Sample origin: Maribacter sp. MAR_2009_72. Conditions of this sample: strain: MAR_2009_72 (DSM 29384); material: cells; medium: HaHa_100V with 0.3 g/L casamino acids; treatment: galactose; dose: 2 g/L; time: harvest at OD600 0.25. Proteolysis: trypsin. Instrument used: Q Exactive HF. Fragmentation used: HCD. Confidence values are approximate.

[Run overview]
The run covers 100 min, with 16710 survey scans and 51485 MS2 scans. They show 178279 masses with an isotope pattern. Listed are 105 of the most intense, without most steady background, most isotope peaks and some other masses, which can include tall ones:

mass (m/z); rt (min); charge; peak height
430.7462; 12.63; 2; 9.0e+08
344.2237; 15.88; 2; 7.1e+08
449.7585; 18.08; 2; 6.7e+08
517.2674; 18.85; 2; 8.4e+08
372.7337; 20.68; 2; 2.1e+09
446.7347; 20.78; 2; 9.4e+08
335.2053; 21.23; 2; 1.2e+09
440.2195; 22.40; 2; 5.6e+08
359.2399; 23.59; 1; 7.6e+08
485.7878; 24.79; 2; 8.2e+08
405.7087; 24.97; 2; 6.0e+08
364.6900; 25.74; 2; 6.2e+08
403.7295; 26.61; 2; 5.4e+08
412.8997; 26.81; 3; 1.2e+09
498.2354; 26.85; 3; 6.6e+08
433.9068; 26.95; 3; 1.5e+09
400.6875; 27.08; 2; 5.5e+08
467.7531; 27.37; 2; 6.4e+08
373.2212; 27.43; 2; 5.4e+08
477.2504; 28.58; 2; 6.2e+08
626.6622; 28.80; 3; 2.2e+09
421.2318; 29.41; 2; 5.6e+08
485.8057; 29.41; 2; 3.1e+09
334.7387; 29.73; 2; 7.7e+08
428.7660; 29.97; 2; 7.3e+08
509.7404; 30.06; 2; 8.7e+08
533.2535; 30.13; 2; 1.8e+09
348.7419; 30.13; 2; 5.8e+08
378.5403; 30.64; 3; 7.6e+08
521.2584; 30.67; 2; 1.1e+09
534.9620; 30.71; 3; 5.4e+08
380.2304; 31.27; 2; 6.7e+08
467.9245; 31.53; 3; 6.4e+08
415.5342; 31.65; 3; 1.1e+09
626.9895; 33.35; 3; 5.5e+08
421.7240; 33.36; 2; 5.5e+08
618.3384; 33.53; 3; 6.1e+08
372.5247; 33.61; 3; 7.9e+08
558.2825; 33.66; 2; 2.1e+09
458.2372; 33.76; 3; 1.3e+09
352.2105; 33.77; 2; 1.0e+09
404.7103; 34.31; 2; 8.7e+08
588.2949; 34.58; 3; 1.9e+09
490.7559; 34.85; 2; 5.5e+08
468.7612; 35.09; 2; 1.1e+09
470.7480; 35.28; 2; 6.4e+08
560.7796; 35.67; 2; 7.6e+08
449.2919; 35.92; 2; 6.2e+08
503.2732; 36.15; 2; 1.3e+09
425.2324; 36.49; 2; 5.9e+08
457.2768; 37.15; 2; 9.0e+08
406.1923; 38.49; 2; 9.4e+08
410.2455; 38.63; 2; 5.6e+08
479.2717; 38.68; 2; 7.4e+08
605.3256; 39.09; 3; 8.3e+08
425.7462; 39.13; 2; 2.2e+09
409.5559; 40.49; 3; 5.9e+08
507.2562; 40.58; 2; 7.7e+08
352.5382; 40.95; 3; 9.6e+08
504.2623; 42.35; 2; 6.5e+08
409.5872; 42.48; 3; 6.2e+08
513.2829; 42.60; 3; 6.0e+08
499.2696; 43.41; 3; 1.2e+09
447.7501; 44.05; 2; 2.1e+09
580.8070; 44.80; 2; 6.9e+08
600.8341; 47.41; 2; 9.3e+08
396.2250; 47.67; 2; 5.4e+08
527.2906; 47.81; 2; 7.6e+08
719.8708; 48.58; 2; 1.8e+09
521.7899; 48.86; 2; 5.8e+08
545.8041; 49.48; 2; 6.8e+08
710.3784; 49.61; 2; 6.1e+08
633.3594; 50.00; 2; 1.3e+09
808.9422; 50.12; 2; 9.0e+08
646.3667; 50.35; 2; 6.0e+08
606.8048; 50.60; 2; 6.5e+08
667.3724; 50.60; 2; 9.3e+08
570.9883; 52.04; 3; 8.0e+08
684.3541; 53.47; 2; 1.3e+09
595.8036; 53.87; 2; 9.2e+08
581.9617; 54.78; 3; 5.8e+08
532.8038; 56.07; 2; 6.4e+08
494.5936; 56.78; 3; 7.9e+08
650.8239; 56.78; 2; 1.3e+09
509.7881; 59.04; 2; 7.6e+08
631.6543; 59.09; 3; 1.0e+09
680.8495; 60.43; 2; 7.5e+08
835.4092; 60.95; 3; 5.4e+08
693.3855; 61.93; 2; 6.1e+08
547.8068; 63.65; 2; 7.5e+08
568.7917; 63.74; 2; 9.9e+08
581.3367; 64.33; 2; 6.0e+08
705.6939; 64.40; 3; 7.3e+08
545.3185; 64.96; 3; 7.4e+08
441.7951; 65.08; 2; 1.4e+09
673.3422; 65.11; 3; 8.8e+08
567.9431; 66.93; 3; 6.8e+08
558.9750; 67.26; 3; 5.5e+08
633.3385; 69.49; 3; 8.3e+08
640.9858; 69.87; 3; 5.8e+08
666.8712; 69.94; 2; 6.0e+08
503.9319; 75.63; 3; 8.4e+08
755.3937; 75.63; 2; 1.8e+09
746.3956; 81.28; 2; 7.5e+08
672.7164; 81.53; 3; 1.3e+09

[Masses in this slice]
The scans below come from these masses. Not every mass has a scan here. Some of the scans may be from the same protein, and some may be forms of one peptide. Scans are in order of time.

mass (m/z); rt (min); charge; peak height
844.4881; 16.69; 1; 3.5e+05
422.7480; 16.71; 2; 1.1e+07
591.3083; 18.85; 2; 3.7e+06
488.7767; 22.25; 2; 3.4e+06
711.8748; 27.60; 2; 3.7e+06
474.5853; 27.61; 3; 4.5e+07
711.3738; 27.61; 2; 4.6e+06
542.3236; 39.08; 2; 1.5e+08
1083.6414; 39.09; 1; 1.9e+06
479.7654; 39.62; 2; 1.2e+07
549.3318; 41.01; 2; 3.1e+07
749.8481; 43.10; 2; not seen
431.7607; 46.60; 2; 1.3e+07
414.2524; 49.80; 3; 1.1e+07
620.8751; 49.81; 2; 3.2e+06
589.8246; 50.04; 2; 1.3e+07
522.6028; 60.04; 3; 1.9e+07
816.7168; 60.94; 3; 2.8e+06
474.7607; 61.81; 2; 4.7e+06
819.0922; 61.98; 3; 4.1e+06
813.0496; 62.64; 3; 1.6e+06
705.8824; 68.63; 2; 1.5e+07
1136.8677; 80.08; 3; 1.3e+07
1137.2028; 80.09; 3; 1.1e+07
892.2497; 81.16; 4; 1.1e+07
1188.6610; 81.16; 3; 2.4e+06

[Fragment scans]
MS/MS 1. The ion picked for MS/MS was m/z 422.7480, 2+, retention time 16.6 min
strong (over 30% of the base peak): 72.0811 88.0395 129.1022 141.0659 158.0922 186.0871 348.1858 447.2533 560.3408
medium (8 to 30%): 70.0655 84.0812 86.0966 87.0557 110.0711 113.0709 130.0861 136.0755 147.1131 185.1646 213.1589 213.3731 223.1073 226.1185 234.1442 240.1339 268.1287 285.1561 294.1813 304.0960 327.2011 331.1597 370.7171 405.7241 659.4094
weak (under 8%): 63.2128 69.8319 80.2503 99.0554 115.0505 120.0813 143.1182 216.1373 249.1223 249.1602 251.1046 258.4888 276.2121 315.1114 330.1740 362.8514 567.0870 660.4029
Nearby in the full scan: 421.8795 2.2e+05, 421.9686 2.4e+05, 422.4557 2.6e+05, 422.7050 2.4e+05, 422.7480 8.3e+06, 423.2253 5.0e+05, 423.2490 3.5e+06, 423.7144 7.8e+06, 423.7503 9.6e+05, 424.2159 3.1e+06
Proposed peptide: NAVLVNSK
Match probability: 99%
Peak annotations: 72.0811 [imm V]; 84.0812 [imm K-NH3]; 86.0966 [imm L/I]; 87.0557 [a1]; 129.1022 [y1-H2O]; 130.0861 [y1-NH3]; 147.1131 [y1]; 158.0922 [a2]; 185.1646 [internal VL-CO]; 186.0871 [b2]; 213.1589 [internal VL]; 216.1373 [y2-H2O]; 234.1442 [y2]; 268.1287 [b3-NH3]; 285.1561 [b3]; 327.2011 [internal LVN]; 330.1740 [y3-H2O]; 331.1597 [y3-NH3]; 348.1858 [y3]; 447.2533 [y4]; 560.3408 [y5]; 659.4094 [y6]

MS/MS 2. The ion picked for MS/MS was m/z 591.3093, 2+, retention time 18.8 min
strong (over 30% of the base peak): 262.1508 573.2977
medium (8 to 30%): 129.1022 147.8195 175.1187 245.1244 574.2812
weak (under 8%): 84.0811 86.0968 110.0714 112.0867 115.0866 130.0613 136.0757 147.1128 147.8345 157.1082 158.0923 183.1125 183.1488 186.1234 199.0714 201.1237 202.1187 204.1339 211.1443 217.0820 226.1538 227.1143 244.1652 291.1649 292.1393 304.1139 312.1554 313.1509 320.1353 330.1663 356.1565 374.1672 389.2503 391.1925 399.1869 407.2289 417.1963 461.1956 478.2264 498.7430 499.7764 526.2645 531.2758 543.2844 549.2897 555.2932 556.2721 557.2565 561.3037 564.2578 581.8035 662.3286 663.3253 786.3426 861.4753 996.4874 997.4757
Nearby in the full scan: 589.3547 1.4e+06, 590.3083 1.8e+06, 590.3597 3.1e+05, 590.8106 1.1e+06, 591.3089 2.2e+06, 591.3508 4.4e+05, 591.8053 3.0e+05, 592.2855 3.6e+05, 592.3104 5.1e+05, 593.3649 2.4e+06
Proposed peptide: no reliable match

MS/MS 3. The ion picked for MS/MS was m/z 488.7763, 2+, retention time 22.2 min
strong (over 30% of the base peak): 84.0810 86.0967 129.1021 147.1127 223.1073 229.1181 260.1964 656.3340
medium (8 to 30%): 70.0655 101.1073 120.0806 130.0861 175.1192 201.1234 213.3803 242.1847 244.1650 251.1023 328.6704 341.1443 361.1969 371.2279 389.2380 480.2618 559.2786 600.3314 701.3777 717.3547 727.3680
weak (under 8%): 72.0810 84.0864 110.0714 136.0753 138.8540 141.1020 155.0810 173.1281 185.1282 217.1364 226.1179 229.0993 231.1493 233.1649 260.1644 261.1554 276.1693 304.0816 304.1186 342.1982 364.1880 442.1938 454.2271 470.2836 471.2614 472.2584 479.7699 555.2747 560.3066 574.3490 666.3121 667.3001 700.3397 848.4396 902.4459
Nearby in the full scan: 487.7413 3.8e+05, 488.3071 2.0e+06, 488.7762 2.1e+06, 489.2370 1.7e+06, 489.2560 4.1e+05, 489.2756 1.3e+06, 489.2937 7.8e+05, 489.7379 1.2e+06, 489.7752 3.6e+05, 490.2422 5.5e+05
Proposed peptide: KFTPQDIK
Match probability: 98%
Peak annotations: 70.0655 [imm P]; 84.0810 [imm K-NH3]; 86.0967 [imm L/I]; 101.1073 [a1]; 120.0806 [imm F]; 129.1021 [y1-H2O]; 130.0861 [y1-NH3]; 147.1127 [y1]; 242.1847 [y2-H2O]; 260.1964 [y2]; 276.1693 [b2]; 341.1443 [internal PQD]; 442.1938 [internal TPQD]; 454.2271 [internal PQDI]; 479.7699 [prec-H2O++]; 480.2618 [prec-NH3++]; 600.3314 [y5]; 701.3777 [y6]; 717.3547 [b6]; 848.4396 [y7]

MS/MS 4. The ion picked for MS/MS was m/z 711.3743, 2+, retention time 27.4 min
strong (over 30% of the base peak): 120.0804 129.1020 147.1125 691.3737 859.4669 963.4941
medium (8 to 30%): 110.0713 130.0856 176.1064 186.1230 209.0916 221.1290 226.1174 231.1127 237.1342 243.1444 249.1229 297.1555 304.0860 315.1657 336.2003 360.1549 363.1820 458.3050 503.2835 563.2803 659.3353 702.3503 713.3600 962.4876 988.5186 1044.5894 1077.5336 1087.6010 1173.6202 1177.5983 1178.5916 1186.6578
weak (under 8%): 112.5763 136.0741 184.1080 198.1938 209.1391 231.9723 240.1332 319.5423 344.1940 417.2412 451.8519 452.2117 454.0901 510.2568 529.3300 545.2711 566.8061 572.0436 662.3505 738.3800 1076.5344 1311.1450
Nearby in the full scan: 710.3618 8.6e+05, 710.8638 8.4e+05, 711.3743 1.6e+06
Proposed peptide: FTEGKPAPNSFVK
Match probability: 90%
Peak annotations: 120.0804 [imm F]; 129.1020 [y1-H2O]; 130.0856 [y1-NH3]; 147.1125 [y1]; 221.1290 [a2]; 231.1127 [b2-H2O]; 249.1229 [b2]; 297.1555 [internal EGK-H2O]; 315.1657 [internal EGK]; 360.1549 [b3-H2O]; 545.2711 [b5-H2O]; 563.2803 [b5]; 691.3737 [y6]; 713.3600 [b7-H2O]; 859.4669 [y8]; 1044.5894 [y10]; 1173.6202 [y11]

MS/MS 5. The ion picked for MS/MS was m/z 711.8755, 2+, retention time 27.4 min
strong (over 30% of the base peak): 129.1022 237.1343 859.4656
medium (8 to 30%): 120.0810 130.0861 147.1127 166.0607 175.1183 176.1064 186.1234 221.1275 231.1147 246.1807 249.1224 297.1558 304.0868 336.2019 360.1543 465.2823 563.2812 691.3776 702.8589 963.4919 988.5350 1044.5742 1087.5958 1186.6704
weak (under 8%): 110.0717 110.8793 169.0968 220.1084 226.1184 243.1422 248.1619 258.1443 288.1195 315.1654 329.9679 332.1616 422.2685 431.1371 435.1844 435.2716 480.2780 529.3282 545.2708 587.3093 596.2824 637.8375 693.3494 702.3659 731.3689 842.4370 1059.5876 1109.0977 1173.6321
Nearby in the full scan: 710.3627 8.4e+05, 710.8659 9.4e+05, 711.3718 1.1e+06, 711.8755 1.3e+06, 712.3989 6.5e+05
Proposed peptide: FTEGKPAPNSFVK at M+1
Match probability: 99%
Peak annotations: 120.0810 [imm F]; 129.1022 [y1-H2O]; 130.0861 [y1-NH3]; 147.1127 [y1]; 169.0968 [internal PA]; 186.1234 [internal GK]; 221.1275 [a2]; 231.1147 [b2-H2O]; 246.1807 [y2]; 249.1224 [b2]; 288.1195 [internal TEG]; 297.1558 [internal EGK-H2O]; 315.1654 [internal EGK]; 360.1543 [b3-H2O]; 435.1844 [b4]; 480.2780 [y4]; 545.2708 [b5-H2O]; 563.2812 [b5]; 587.3093 [y11++]; 637.8375 [y12++]; 691.3776 [y6]; 702.3659 [prec-H2O++]; 702.8589 [prec-NH3++]; 731.3689 [b7]; 842.4370 [y8-NH3]; 859.4656 [y8]; 1044.5742 [y10]; 1173.6321 [y11]

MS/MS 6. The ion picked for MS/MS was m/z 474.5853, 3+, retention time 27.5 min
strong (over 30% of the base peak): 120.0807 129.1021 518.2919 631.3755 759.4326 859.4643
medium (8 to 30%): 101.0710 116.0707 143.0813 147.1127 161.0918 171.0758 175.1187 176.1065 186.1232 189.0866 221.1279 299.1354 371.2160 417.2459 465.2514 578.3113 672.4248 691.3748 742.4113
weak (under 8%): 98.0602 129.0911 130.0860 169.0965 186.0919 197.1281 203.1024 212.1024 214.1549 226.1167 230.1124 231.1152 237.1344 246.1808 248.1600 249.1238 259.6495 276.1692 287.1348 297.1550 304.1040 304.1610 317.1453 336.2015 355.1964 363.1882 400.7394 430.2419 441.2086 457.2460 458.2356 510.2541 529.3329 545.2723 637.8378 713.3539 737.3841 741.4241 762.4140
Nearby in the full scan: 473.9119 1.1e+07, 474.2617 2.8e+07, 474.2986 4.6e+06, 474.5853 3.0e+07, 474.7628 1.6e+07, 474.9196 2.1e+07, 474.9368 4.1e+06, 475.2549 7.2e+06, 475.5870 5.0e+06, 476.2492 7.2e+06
Same neutral mass as scan 4, at another charge and at about the same time. Shared peaks include that scan's b2, y1, y6 and y8.
Proposed peptide: FTEGKPAPNSFVK
Match probability: 99%
Peak annotations: 120.0807 [imm F]; 129.1021 [y1-H2O]; 130.0860 [y1-NH3]; 147.1127 [y1]; 197.1281 [y3++]; 221.1279 [a2]; 231.1152 [b2-H2O]; 246.1808 [y2]; 249.1238 [b2]; 299.1354 [internal PNS]; 430.2419 [y8++]; 545.2723 [b5-H2O]; 578.3113 [y11-H2O++]; 637.8378 [y12++]; 691.3748 [y6]; 713.3539 [b7-H2O]; 762.4140 [y7]; 859.4643 [y8]

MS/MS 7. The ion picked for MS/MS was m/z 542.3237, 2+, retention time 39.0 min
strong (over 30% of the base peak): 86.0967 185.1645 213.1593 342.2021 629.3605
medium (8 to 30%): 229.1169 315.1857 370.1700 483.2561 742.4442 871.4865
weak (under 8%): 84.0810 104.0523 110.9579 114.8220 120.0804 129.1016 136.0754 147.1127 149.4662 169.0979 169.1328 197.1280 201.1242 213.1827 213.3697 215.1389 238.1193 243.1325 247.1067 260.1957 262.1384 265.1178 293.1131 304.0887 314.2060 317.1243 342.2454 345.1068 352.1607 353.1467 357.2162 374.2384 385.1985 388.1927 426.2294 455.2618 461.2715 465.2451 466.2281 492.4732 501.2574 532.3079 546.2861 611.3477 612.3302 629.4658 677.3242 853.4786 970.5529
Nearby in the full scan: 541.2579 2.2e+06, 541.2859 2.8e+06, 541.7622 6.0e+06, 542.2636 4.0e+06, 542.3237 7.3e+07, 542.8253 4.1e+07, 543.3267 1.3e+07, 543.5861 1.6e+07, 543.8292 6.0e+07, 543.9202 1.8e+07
Proposed peptide: IVEIPASNLK
Match probability: 99%
Peak annotations: 84.0810 [imm K-NH3]; 86.0967 [imm L/I]; 129.1016 [y1-H2O]; 147.1127 [y1]; 169.0979 [internal PA]; 185.1645 [a2]; 201.1242 [internal VE-CO]; 213.1593 [b2]; 215.1389 [internal EI-CO]; 229.1169 [internal VE]; 243.1325 [internal EI]; 260.1957 [y2]; 314.2060 [a3]; 315.1857 [y6++]; 342.2021 [b3]; 357.2162 [y3-NH3]; 370.1700 [internal PASN]; 374.2384 [y3]; 461.2715 [y4]; 483.2561 [internal PASNL]; 532.3079 [y5]; 611.3477 [y6-H2O]; 612.3302 [y6-NH3]; 629.3605 [y6]; 742.4442 [y7]; 853.4786 [y8-H2O]; 871.4865 [y8]; 970.5529 [y9]

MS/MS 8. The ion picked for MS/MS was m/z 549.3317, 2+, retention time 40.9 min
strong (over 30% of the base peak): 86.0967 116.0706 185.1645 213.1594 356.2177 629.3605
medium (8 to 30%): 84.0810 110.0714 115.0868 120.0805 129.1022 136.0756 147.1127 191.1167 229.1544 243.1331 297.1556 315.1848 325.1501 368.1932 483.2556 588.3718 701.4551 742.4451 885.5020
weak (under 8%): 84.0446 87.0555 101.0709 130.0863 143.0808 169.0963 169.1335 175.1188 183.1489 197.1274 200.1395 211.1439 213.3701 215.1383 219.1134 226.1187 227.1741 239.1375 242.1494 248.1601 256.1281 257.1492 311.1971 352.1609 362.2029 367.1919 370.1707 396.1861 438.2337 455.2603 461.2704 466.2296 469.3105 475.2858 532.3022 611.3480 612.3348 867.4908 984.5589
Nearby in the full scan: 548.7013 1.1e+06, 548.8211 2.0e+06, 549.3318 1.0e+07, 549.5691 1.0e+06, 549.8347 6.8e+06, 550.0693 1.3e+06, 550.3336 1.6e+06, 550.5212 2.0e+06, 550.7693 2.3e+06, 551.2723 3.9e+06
Compared with scan 7, the neutral mass is about 14.02 Da heavier. The peaks in common include scan 7's b2, y1, y4, y6, y6++ and y7. Shifted by that mass: that scan's b3 to 356.2177, y8 to 885.5020.
Proposed peptide: IVE[Methyl]IPASNLK
Match probability: 90%
Peak annotations: 84.0810 [imm K-NH3]; 86.0967 [imm L/I]; 87.0555 [imm N]; 129.1022 [y1-H2O]; 130.0863 [y1-NH3]; 147.1127 [y1]; 169.0963 [internal PA]; 183.1489 [internal IP-CO]; 185.1645 [a2]; 211.1439 [internal IP]; 213.1594 [b2]; 215.1383 [internal VE[Methyl]-CO]; 229.1544 [internal E[Methyl]I-CO]; 239.1375 [internal E[Methyl]I-H2O]; 243.1331 [internal VE[Methyl]]; 256.1281 [internal PAS]; 257.1492 [internal E[Methyl]I]; 315.1848 [y6++]; 356.2177 [b3]; 370.1707 [internal PASN]; 461.2704 [y4]; 483.2556 [internal PASNL]; 611.3480 [y6-H2O]; 612.3348 [y6-NH3]; 629.3605 [y6]; 742.4451 [y7]; 867.4908 [y8-H2O]; 885.5020 [y8]

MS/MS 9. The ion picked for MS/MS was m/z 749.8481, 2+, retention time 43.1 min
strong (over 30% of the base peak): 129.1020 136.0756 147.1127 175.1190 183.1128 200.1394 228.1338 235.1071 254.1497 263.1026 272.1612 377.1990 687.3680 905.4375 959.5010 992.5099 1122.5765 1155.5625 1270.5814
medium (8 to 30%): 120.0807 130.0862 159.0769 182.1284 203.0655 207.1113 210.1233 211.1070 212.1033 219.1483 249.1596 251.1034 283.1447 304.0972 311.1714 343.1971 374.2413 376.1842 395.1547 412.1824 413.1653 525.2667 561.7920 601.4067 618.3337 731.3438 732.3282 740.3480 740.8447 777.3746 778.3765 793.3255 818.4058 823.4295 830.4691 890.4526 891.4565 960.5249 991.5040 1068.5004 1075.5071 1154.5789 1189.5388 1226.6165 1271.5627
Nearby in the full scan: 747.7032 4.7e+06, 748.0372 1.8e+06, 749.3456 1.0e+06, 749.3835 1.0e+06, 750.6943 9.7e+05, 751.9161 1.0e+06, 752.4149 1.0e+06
Proposed peptide: unassigned

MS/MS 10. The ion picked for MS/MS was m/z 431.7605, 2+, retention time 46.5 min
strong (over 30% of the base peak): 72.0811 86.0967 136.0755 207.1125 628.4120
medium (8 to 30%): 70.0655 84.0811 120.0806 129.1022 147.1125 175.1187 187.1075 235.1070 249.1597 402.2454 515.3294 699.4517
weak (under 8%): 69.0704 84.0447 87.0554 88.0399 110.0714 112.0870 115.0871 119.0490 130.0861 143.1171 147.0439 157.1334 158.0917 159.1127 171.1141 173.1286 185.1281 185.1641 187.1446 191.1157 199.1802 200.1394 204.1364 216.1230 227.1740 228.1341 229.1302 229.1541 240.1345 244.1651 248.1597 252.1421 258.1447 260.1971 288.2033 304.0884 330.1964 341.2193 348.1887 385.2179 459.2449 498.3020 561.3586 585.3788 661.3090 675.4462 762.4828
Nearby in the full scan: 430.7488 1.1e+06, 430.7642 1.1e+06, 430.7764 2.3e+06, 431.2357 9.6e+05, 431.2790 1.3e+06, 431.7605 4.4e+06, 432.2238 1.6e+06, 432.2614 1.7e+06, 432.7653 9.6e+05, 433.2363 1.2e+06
Proposed peptide: YALINLR
Match probability: 99%
Peak annotations: 86.0967 [imm L/I]; 87.0554 [imm N]; 112.0870 [imm R-NH3]; 136.0755 [imm Y]; 157.1334 [internal AL-CO]; 158.0917 [y1-NH3]; 175.1187 [y1]; 185.1281 [internal AL]; 199.1802 [internal LI-CO]; 200.1394 [internal IN-CO]; 207.1125 [a2]; 227.1740 [internal LI]; 228.1341 [internal IN]; 235.1070 [b2]; 288.2033 [y2]; 341.2193 [internal LIN]; 348.1887 [b3]; 385.2179 [y3-NH3]; 402.2454 [y3]; 498.3020 [y4-NH3]; 515.3294 [y4]; 628.4120 [y5]; 699.4517 [y6]

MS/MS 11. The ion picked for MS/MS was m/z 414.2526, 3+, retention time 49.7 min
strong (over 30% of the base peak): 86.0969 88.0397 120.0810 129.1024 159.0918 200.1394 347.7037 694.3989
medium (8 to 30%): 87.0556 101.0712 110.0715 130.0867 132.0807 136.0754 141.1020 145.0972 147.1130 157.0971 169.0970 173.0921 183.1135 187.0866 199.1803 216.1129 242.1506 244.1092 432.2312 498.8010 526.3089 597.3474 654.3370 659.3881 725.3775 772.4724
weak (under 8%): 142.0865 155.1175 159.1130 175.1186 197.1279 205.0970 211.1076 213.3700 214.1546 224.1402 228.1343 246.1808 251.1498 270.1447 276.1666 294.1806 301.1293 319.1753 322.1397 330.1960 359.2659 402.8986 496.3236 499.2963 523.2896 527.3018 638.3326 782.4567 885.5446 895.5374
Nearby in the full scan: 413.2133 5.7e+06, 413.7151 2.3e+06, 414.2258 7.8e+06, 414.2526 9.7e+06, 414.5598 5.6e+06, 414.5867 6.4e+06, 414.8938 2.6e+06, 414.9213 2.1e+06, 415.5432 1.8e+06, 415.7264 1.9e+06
Proposed peptide: NLQLIYHLVK
Match probability: 99%
Peak annotations: 86.0969 [imm L/I]; 87.0556 [a1]; 101.0712 [imm Q]; 110.0715 [imm H]; 129.1024 [y1-H2O]; 130.0867 [y1-NH3]; 136.0754 [imm Y]; 147.1130 [y1]; 200.1394 [a2]; 211.1076 [b2-NH3]; 228.1343 [b2]; 246.1808 [y2]; 330.1960 [y5++]; 359.2659 [y3]; 496.3236 [y4]; 498.8010 [y8-NH3++]; 527.3018 [internal LIYH]; 659.3881 [y5]; 772.4724 [y6]

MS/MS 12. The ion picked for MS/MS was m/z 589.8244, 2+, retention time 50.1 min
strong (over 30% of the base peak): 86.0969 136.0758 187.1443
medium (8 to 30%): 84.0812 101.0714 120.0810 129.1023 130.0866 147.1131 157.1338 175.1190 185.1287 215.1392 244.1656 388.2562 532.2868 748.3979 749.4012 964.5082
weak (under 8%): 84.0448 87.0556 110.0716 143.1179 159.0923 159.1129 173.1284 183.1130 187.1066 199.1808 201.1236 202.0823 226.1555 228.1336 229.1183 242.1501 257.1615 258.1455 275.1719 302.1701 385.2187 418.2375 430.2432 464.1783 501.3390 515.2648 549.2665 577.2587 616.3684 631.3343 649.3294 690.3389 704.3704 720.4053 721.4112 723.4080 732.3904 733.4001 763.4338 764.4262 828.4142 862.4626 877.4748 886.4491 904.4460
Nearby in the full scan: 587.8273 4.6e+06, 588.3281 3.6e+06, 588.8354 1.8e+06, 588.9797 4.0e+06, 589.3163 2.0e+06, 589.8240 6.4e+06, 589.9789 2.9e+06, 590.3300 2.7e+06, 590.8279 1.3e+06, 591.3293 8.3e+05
Proposed peptide: TLSNFDIIQK
Match probability: 99%
Peak annotations: 84.0448 [imm Q-NH3]; 84.0812 [imm K-NH3]; 86.0969 [imm L/I]; 87.0556 [imm N]; 101.0714 [imm Q]; 120.0810 [imm F]; 129.1023 [y1-H2O]; 130.0866 [y1-NH3]; 147.1131 [y1]; 173.1284 [internal LS-CO]; 183.1130 [internal LS-H2O]; 187.1443 [a2]; 201.1236 [internal LS]; 202.0823 [internal SN]; 215.1392 [b2]; 229.1183 [internal DI]; 242.1501 [internal IQ]; 257.1615 [y2-H2O]; 258.1455 [y2-NH3]; 275.1719 [y2]; 302.1701 [b3]; 388.2562 [y3]; 430.2432 [y7-H2O++]; 464.1783 [internal SNFD]; 501.3390 [y4]; 616.3684 [y5]; 763.4338 [y6]; 877.4748 [y7]; 964.5082 [y8]

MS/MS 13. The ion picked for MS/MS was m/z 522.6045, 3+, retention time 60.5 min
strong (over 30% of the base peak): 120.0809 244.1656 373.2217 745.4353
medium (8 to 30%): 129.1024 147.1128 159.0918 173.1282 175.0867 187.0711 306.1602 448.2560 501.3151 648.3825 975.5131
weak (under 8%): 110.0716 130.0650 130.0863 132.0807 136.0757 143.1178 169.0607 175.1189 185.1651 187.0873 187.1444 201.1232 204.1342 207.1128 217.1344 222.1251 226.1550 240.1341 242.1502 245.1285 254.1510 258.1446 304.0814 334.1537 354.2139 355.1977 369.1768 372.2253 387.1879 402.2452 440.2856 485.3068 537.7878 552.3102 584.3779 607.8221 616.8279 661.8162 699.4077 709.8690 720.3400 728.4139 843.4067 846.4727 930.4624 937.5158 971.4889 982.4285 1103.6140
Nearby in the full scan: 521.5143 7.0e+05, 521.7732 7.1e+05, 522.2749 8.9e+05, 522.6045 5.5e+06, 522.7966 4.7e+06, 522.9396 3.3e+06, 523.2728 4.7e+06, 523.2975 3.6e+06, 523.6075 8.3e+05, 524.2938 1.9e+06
Proposed peptide: FWEKEFDVLQPK
Match probability: 99%
Peak annotations: 120.0809 [imm F]; 129.1024 [y1-H2O]; 130.0863 [y1-NH3]; 147.1128 [y1]; 159.0918 [imm W]; 226.1550 [y2-H2O]; 240.1341 [internal EK-H2O]; 242.1502 [internal LQ]; 244.1656 [y2]; 258.1446 [internal EK]; 306.1602 [a2]; 334.1537 [b2]; 354.2139 [y3-H2O]; 355.1977 [y3-NH3]; 369.1768 [internal EKE-H2O]; 372.2253 [y3]; 387.1879 [internal EKE]; 485.3068 [y4]; 552.3102 [y9++]; 584.3779 [y5]; 607.8221 [y10-H2O++]; 616.8279 [y10++]; 661.8162 [b10++]; 699.4077 [y6]; 709.8690 [y11++]; 720.3400 [b5]; 846.4727 [y7]; 975.5131 [y8]; 982.4285 [b7]; 1103.6140 [y9]
Probable co-eluting peptide: EGIPFVNLR, charge 2, m/z 522.80; its peaks: 175.1189 [y1]; 187.0711 [b2]; 402.2452 [y3]; 501.3151 [y4]; 648.3825 [y5]; 745.4353 [y6]

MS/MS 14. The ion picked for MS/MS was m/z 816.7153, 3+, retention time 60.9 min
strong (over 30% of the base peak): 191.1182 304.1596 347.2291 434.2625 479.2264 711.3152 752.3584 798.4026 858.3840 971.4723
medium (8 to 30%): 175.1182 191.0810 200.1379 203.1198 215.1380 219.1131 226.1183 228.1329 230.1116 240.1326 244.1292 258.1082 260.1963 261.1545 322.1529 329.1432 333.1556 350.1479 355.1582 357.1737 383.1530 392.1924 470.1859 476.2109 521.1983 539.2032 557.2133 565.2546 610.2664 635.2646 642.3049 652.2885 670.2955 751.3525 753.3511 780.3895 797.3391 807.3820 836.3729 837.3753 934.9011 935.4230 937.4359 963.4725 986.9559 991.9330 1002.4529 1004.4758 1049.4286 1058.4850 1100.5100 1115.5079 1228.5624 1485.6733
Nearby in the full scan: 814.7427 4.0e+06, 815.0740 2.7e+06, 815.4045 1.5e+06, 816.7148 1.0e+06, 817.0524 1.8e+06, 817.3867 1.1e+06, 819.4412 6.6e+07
Proposed peptide: FANE[Methyl]VMEKEQQELFTMSMNK
Match probability: 90%
Peak annotations: 191.1182 [a2]; 219.1131 [b2]; 244.1292 [y2-NH3]; 261.1545 [y2]; 329.1432 [internal ANE[Methyl]]; 333.1556 [b3]; 357.1737 [internal NE[Methyl]V]; 392.1924 [y3]; 476.2109 [b4]; 479.2264 [y4]; 610.2664 [y5]; 670.2955 [y11-NH3++]; 711.3152 [y6]; 807.3820 [y13++]; 858.3840 [y7]; 937.4359 [y15++]; 963.4725 [b8]; 971.4723 [y8]; 986.9559 [y16++]; 1058.4850 [y17++]; 1100.5100 [y9]; 1115.5079 [y18++]; 1228.5624 [y10]; 1485.6733 [y12]

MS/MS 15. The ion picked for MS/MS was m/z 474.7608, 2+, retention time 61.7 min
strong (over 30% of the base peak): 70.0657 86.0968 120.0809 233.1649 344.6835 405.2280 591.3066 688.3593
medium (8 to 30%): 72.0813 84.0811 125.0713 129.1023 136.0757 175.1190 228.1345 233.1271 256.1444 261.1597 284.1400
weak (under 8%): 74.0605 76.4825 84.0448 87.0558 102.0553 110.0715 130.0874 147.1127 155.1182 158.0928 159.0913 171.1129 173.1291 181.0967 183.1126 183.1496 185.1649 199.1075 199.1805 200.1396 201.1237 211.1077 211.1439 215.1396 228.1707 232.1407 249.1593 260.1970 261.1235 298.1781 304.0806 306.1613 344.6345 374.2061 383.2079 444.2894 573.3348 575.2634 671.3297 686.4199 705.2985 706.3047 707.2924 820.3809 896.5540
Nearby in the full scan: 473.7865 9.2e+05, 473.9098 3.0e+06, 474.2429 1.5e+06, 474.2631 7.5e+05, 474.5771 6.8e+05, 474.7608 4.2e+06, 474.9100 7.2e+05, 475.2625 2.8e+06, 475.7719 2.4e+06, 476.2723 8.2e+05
Proposed peptide: FLPWVMR
Match probability: 99%
Peak annotations: 70.0657 [imm P]; 72.0813 [imm V]; 86.0968 [imm L/I]; 120.0809 [imm F]; 158.0928 [y1-NH3]; 159.0913 [imm W]; 175.1190 [y1]; 183.1496 [internal LP-CO]; 211.1439 [internal LP]; 233.1649 [a2]; 256.1444 [internal PW-CO]; 261.1597 [b2]; 284.1400 [internal PW]; 306.1613 [y2]; 344.6835 [y5++]; 383.2079 [internal PWV]; 405.2280 [y3]; 591.3066 [y4]; 671.3297 [y5-NH3]; 688.3593 [y5]

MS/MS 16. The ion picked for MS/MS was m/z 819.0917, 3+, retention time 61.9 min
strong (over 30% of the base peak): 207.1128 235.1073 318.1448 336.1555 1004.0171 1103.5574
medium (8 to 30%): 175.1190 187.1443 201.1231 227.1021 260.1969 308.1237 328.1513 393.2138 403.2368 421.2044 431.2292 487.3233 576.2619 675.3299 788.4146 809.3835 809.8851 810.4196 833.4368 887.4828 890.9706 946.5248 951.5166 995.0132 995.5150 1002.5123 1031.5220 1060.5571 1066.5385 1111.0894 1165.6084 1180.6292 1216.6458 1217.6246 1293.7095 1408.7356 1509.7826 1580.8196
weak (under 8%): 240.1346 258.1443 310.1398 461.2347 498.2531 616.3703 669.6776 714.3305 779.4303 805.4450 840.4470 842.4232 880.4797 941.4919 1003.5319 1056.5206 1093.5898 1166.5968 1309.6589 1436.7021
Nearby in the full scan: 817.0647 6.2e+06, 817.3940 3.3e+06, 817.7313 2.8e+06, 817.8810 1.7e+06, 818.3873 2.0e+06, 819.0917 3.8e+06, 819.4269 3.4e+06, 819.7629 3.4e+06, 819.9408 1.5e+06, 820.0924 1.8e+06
Proposed peptide: SFTLPETVATDKVDATYEGGILK
Match probability: 99%
Peak annotations: 187.1443 [y3++]; 207.1128 [a2]; 227.1021 [internal PE]; 235.1073 [b2]; 260.1969 [y2]; 310.1398 [internal PET-H2O]; 318.1448 [b3-H2O]; 328.1513 [internal PET]; 336.1555 [b3]; 431.2292 [b4-H2O]; 487.3233 [y5]; 498.2531 [internal PETVA]; 616.3703 [y6]; 675.3299 [b6]; 779.4303 [y7]; 840.4470 [y16++]; 880.4797 [y8]; 890.9706 [y17++]; 951.5166 [y9]; 995.0132 [y19-H2O++]; 995.5150 [y19-NH3++]; 1004.0171 [y19++]; 1060.5571 [y20++]; 1066.5385 [y10]; 1111.0894 [y21++]; 1165.6084 [y11]; 1293.7095 [y12]; 1408.7356 [y13]; 1509.7826 [y14]; 1580.8196 [y15]
Probable co-eluting peptide: ISGYITDVLVDEGQK, charge 2, m/z 818.93; its peaks: 201.1231 [b2]; 258.1443 [b3]; 461.2347 [y4]; 576.2619 [y5]; 788.4146 [y7]; 887.4828 [y8]; 1002.5123 [y9]; 1103.5574 [y10]; 1216.6458 [y11]

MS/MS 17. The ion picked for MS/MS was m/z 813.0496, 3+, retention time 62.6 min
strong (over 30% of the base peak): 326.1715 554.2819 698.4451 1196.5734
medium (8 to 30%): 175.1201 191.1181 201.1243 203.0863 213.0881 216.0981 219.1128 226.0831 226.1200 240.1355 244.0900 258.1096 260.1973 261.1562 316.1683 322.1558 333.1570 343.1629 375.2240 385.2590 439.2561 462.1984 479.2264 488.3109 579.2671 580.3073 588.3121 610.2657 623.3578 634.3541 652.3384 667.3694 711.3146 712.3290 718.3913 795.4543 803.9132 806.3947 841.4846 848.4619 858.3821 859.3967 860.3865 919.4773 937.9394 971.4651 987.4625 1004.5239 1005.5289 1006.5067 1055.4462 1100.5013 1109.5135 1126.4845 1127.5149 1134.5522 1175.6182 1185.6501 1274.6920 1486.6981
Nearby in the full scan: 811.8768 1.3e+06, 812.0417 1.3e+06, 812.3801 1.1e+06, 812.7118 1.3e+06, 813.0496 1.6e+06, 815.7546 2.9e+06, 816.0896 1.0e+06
Proposed peptide: FANEVMEKEQQELFTMSMNK at M+3
Match probability: 95%
Peak annotations: 191.1181 [a2]; 219.1128 [b2]; 261.1562 [y2]; 333.1570 [b3]; 462.1984 [b4]; 479.2264 [y4]; 610.2657 [y5]; 711.3146 [y6]; 858.3821 [y7]; 971.4651 [y8]; 1100.5013 [y9]

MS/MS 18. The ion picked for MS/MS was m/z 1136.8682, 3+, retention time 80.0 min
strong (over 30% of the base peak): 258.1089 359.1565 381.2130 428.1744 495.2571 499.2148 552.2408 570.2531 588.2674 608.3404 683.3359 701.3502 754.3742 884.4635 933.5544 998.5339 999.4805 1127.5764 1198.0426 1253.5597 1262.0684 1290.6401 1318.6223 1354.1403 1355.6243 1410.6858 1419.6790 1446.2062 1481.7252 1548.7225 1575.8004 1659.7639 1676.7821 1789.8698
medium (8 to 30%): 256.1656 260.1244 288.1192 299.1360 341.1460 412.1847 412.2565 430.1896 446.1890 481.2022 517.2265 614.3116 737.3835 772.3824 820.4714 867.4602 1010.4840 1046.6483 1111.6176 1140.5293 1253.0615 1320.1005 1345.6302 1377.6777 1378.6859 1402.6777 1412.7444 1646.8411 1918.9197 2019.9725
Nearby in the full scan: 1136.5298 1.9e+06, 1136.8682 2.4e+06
Proposed peptide: SATGEAALALQDEMTELQEEYKDFELNYAK at M+1
Match probability: 99%
Peak annotations: 256.1656 [internal AAL]; 258.1089 [internal QE]; 260.1244 [b3]; 288.1192 [internal TGE]; 299.1360 [b4-H2O]; 359.1565 [internal ATGE]; 381.2130 [y3]; 428.1744 [b5-H2O]; 446.1890 [b5]; 495.2571 [y4]; 499.2148 [b6-H2O]; 517.2265 [b6]; 570.2531 [b7-H2O]; 588.2674 [b7]; 608.3404 [y5]; 683.3359 [b8-H2O]; 701.3502 [b8]; 737.3835 [y6]; 754.3742 [b9-H2O]; 772.3824 [b9]; 867.4602 [b10-H2O]; 884.4635 [y7]; 999.4805 [y8]; 1010.4840 [y16++]; 1127.5764 [y9]; 1140.5293 [y18++]; 1198.0426 [y19++]; 1253.0615 [y20-H2O++]; 1253.5597 [b23-H2O++]; 1262.0684 [y20++]; 1290.6401 [y10]; 1318.6223 [y21++]; 1345.6302 [y22-NH3++]; 1354.1403 [y22++]; 1402.6777 [y11-NH3]; 1410.6858 [y23++]; 1419.6790 [y11]; 1446.2062 [y24++]; 1481.7252 [y25++]; 1548.7225 [y12]; 1659.7639 [y13-NH3]; 1676.7821 [y13]; 1789.8698 [y14]; 1918.9197 [y15]; 2019.9725 [y16]

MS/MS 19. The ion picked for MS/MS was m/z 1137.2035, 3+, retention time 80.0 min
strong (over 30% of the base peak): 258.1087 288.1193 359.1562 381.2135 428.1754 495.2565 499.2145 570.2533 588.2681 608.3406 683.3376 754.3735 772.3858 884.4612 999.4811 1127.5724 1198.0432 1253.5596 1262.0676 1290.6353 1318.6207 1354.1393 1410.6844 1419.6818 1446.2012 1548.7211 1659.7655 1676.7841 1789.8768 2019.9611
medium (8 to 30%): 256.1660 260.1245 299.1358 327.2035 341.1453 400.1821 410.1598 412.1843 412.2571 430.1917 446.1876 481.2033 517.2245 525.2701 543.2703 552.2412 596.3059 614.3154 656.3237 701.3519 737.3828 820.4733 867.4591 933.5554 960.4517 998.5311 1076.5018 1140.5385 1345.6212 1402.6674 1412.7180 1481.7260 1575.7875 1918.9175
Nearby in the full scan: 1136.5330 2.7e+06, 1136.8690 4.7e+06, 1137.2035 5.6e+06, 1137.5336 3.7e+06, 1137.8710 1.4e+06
Proposed peptide: SATGEAALALQDEMTELQEEYKDFELNYAK at M+2
Match probability: 99%
Peak annotations: 256.1660 [internal AAL]; 258.1087 [internal QE]; 260.1245 [b3]; 288.1193 [internal TGE]; 299.1358 [b4-H2O]; 327.2035 [internal AALA]; 359.1562 [internal ATGE]; 381.2135 [y3]; 428.1754 [b5-H2O]; 446.1876 [b5]; 495.2565 [y4]; 499.2145 [b6-H2O]; 517.2245 [b6]; 570.2533 [b7-H2O]; 588.2681 [b7]; 608.3406 [y5]; 683.3376 [b8-H2O]; 701.3519 [b8]; 737.3828 [y6]; 754.3735 [b9-H2O]; 772.3858 [b9]; 867.4591 [b10-H2O]; 884.4612 [y7]; 999.4811 [y8]; 1127.5724 [y9]; 1140.5385 [y18++]; 1198.0432 [y19++]; 1253.5596 [b23-H2O++]; 1262.0676 [y20++]; 1290.6353 [y10]; 1318.6207 [y21++]; 1345.6212 [y22-NH3++]; 1354.1393 [y22++]; 1402.6674 [y11-NH3]; 1410.6844 [y23++]; 1419.6818 [y11]; 1446.2012 [y24++]; 1481.7260 [y25++]; 1548.7211 [y12]; 1659.7655 [y13-NH3]; 1676.7841 [y13]; 1789.8768 [y14]; 1918.9175 [y15]; 2019.9611 [y16]

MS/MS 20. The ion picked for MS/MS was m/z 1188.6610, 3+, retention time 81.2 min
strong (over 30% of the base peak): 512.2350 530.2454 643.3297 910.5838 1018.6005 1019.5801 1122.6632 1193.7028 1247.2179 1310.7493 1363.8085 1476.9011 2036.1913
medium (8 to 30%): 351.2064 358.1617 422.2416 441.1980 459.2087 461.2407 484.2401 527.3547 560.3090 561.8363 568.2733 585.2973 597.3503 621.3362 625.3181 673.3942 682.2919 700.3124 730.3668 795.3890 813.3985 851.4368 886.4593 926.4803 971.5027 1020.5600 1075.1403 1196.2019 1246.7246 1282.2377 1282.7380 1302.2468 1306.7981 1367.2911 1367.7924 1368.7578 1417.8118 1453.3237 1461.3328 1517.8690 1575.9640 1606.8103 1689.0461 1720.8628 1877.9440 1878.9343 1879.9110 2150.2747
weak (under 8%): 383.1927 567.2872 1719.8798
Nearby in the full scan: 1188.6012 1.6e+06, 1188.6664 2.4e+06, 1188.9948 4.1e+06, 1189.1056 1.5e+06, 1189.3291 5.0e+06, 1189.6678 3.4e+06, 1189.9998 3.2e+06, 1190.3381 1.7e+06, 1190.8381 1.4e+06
Proposed peptide: DIETAISTLGATNQLPSYLVIGLAPDGGRLPLVAK
Match probability: 99%
Peak annotations: 358.1617 [b3]; 441.1980 [b4-H2O]; 459.2087 [b4]; 461.2407 [internal LPSY]; 512.2350 [b5-H2O]; 527.3547 [y5]; 530.2454 [b5]; 560.3090 [internal PSYLV]; 561.8363 [y11++]; 597.3503 [y12++]; 625.3181 [b6-H2O]; 643.3297 [b6]; 673.3942 [y14-H2O++]; 730.3668 [b7]; 813.3985 [b8-H2O]; 910.5838 [y9]; 926.4803 [b9-H2O]; 1018.6005 [y20++]; 1075.1403 [y21++]; 1122.6632 [y11]; 1193.7028 [y12]; 1196.2019 [y23++]; 1246.7246 [y24++]; 1247.2179 [y24++ M+1]; 1282.2377 [y25++]; 1282.7380 [y25++ M+1]; 1302.2468 [y26-NH3++]; 1306.7981 [y13]; 1310.7493 [y26++]; 1363.8085 [y14]; 1367.2911 [y27++]; 1367.7924 [y27++ M+1]; 1417.8118 [y28++]; 1461.3328 [y29++]; 1476.9011 [y15]; 1517.8690 [y30++]; 1575.9640 [y16]; 1689.0461 [y17]; 2036.1913 [y20]

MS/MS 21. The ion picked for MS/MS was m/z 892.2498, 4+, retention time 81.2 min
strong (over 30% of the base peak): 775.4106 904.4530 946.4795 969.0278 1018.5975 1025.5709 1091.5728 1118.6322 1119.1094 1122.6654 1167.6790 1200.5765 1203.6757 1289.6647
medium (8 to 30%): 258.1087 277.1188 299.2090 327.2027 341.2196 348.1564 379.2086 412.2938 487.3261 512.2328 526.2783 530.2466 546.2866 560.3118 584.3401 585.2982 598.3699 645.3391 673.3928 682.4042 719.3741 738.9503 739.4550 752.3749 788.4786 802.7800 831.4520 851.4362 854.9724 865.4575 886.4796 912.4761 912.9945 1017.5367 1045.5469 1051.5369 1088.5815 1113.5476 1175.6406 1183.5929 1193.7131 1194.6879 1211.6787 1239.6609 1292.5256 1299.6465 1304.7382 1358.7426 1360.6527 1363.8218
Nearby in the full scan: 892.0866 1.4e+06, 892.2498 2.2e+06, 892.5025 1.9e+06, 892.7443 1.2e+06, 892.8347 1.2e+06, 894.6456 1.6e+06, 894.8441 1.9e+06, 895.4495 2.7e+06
Proposed peptide: DIETAISTLGATNQLPSYLVIGLAPDGGRLPLVAK at M+2
Match probability: 55%
Other contenders: something unlisted, probability 45%
Peak annotations: 299.2090 [y3-H2O]; 412.2938 [y4-H2O]; 512.2328 [b5-H2O]; 530.2466 [b5]; 673.3928 [y14-H2O++]; 682.4042 [y14++]; 738.9503 [y15++]; 739.4550 [y15++ M+1]; 788.4786 [y16++]; 1018.5975 [y20++]; 1122.6654 [y11]; 1193.7131 [y12]; 1363.8218 [y14]

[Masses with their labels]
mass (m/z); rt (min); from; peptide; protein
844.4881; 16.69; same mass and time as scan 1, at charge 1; NAVLVNSK; -
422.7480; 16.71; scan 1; NAVLVNSK; -
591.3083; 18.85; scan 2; unlabelled; -
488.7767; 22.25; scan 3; KFTPQDIK; DNA-binding transcriptional regulator, MerR family (A0A1H4JR36)
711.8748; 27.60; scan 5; FTEGKPAPNSFVK at M+1; -
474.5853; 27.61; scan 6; FTEGKPAPNSFVK; -
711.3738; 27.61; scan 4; FTEGKPAPNSFVK; -
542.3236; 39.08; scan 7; IVEIPASNLK; -
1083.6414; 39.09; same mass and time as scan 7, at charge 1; IVEIPASNLK; -
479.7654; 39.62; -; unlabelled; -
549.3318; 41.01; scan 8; IVE[Methyl]IPASNLK; -
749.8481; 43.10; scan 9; unlabelled; -
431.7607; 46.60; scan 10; YALINLR; RNA polymerase sigma-70 factor, ECF subfamily (A0A1H4QQL2)
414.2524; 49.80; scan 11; NLQLIYHLVK; DNA-binding transcriptional regulator, MerR family (A0A1H4JR36)
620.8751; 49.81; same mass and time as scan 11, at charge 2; NLQLIYHLVK; DNA-binding transcriptional regulator, MerR family (A0A1H4JR36)
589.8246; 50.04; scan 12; TLSNFDIIQK; DNA-binding transcriptional regulator, MerR family (A0A1H4JR36)
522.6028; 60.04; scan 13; FWEKEFDVLQPK; DNA-binding transcriptional regulator, MerR family (A0A1H4JR36)
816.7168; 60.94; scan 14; FANE[Methyl]VMEKEQQELFTMSMNK; -
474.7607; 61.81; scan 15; FLPWVMR; RNA polymerase sigma-70 factor, ECF subfamily (A0A1H4QQL2)
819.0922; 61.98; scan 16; SFTLPETVATDKVDATYEGGILK; -
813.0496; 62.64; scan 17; FANEVMEKEQQELFTMSMNK at M+3; -
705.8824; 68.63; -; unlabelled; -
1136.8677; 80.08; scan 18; SATGEAALALQDEMTELQEEYKDFELNYAK at M+1; -
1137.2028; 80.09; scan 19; SATGEAALALQDEMTELQEEYKDFELNYAK at M+2; -
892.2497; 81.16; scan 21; DIETAISTLGATNQLPSYLVIGLAPDGGRLPLVAK at M+2 (uncertain); -
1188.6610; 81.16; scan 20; DIETAISTLGATNQLPSYLVIGLAPDGGRLPLVAK; -

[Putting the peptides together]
- Scans 3, 11, 12 and 13: 4 peptides of DNA-binding transcriptional regulator, MerR family (SAMN05192540_0513, A0A1H4JR36, Maribacter dokdonensis). These scans cover residues 29-40, 48-65 and 85-94 of its 109 residues.
- Scans 10 and 15: 2 peptides of RNA polymerase sigma-70 factor, ECF subfamily (SAMN05192540_2645, A0A1H4QQL2, Maribacter dokdonensis). These scans cover residues 73-79 and 175-181 of its 193 residues.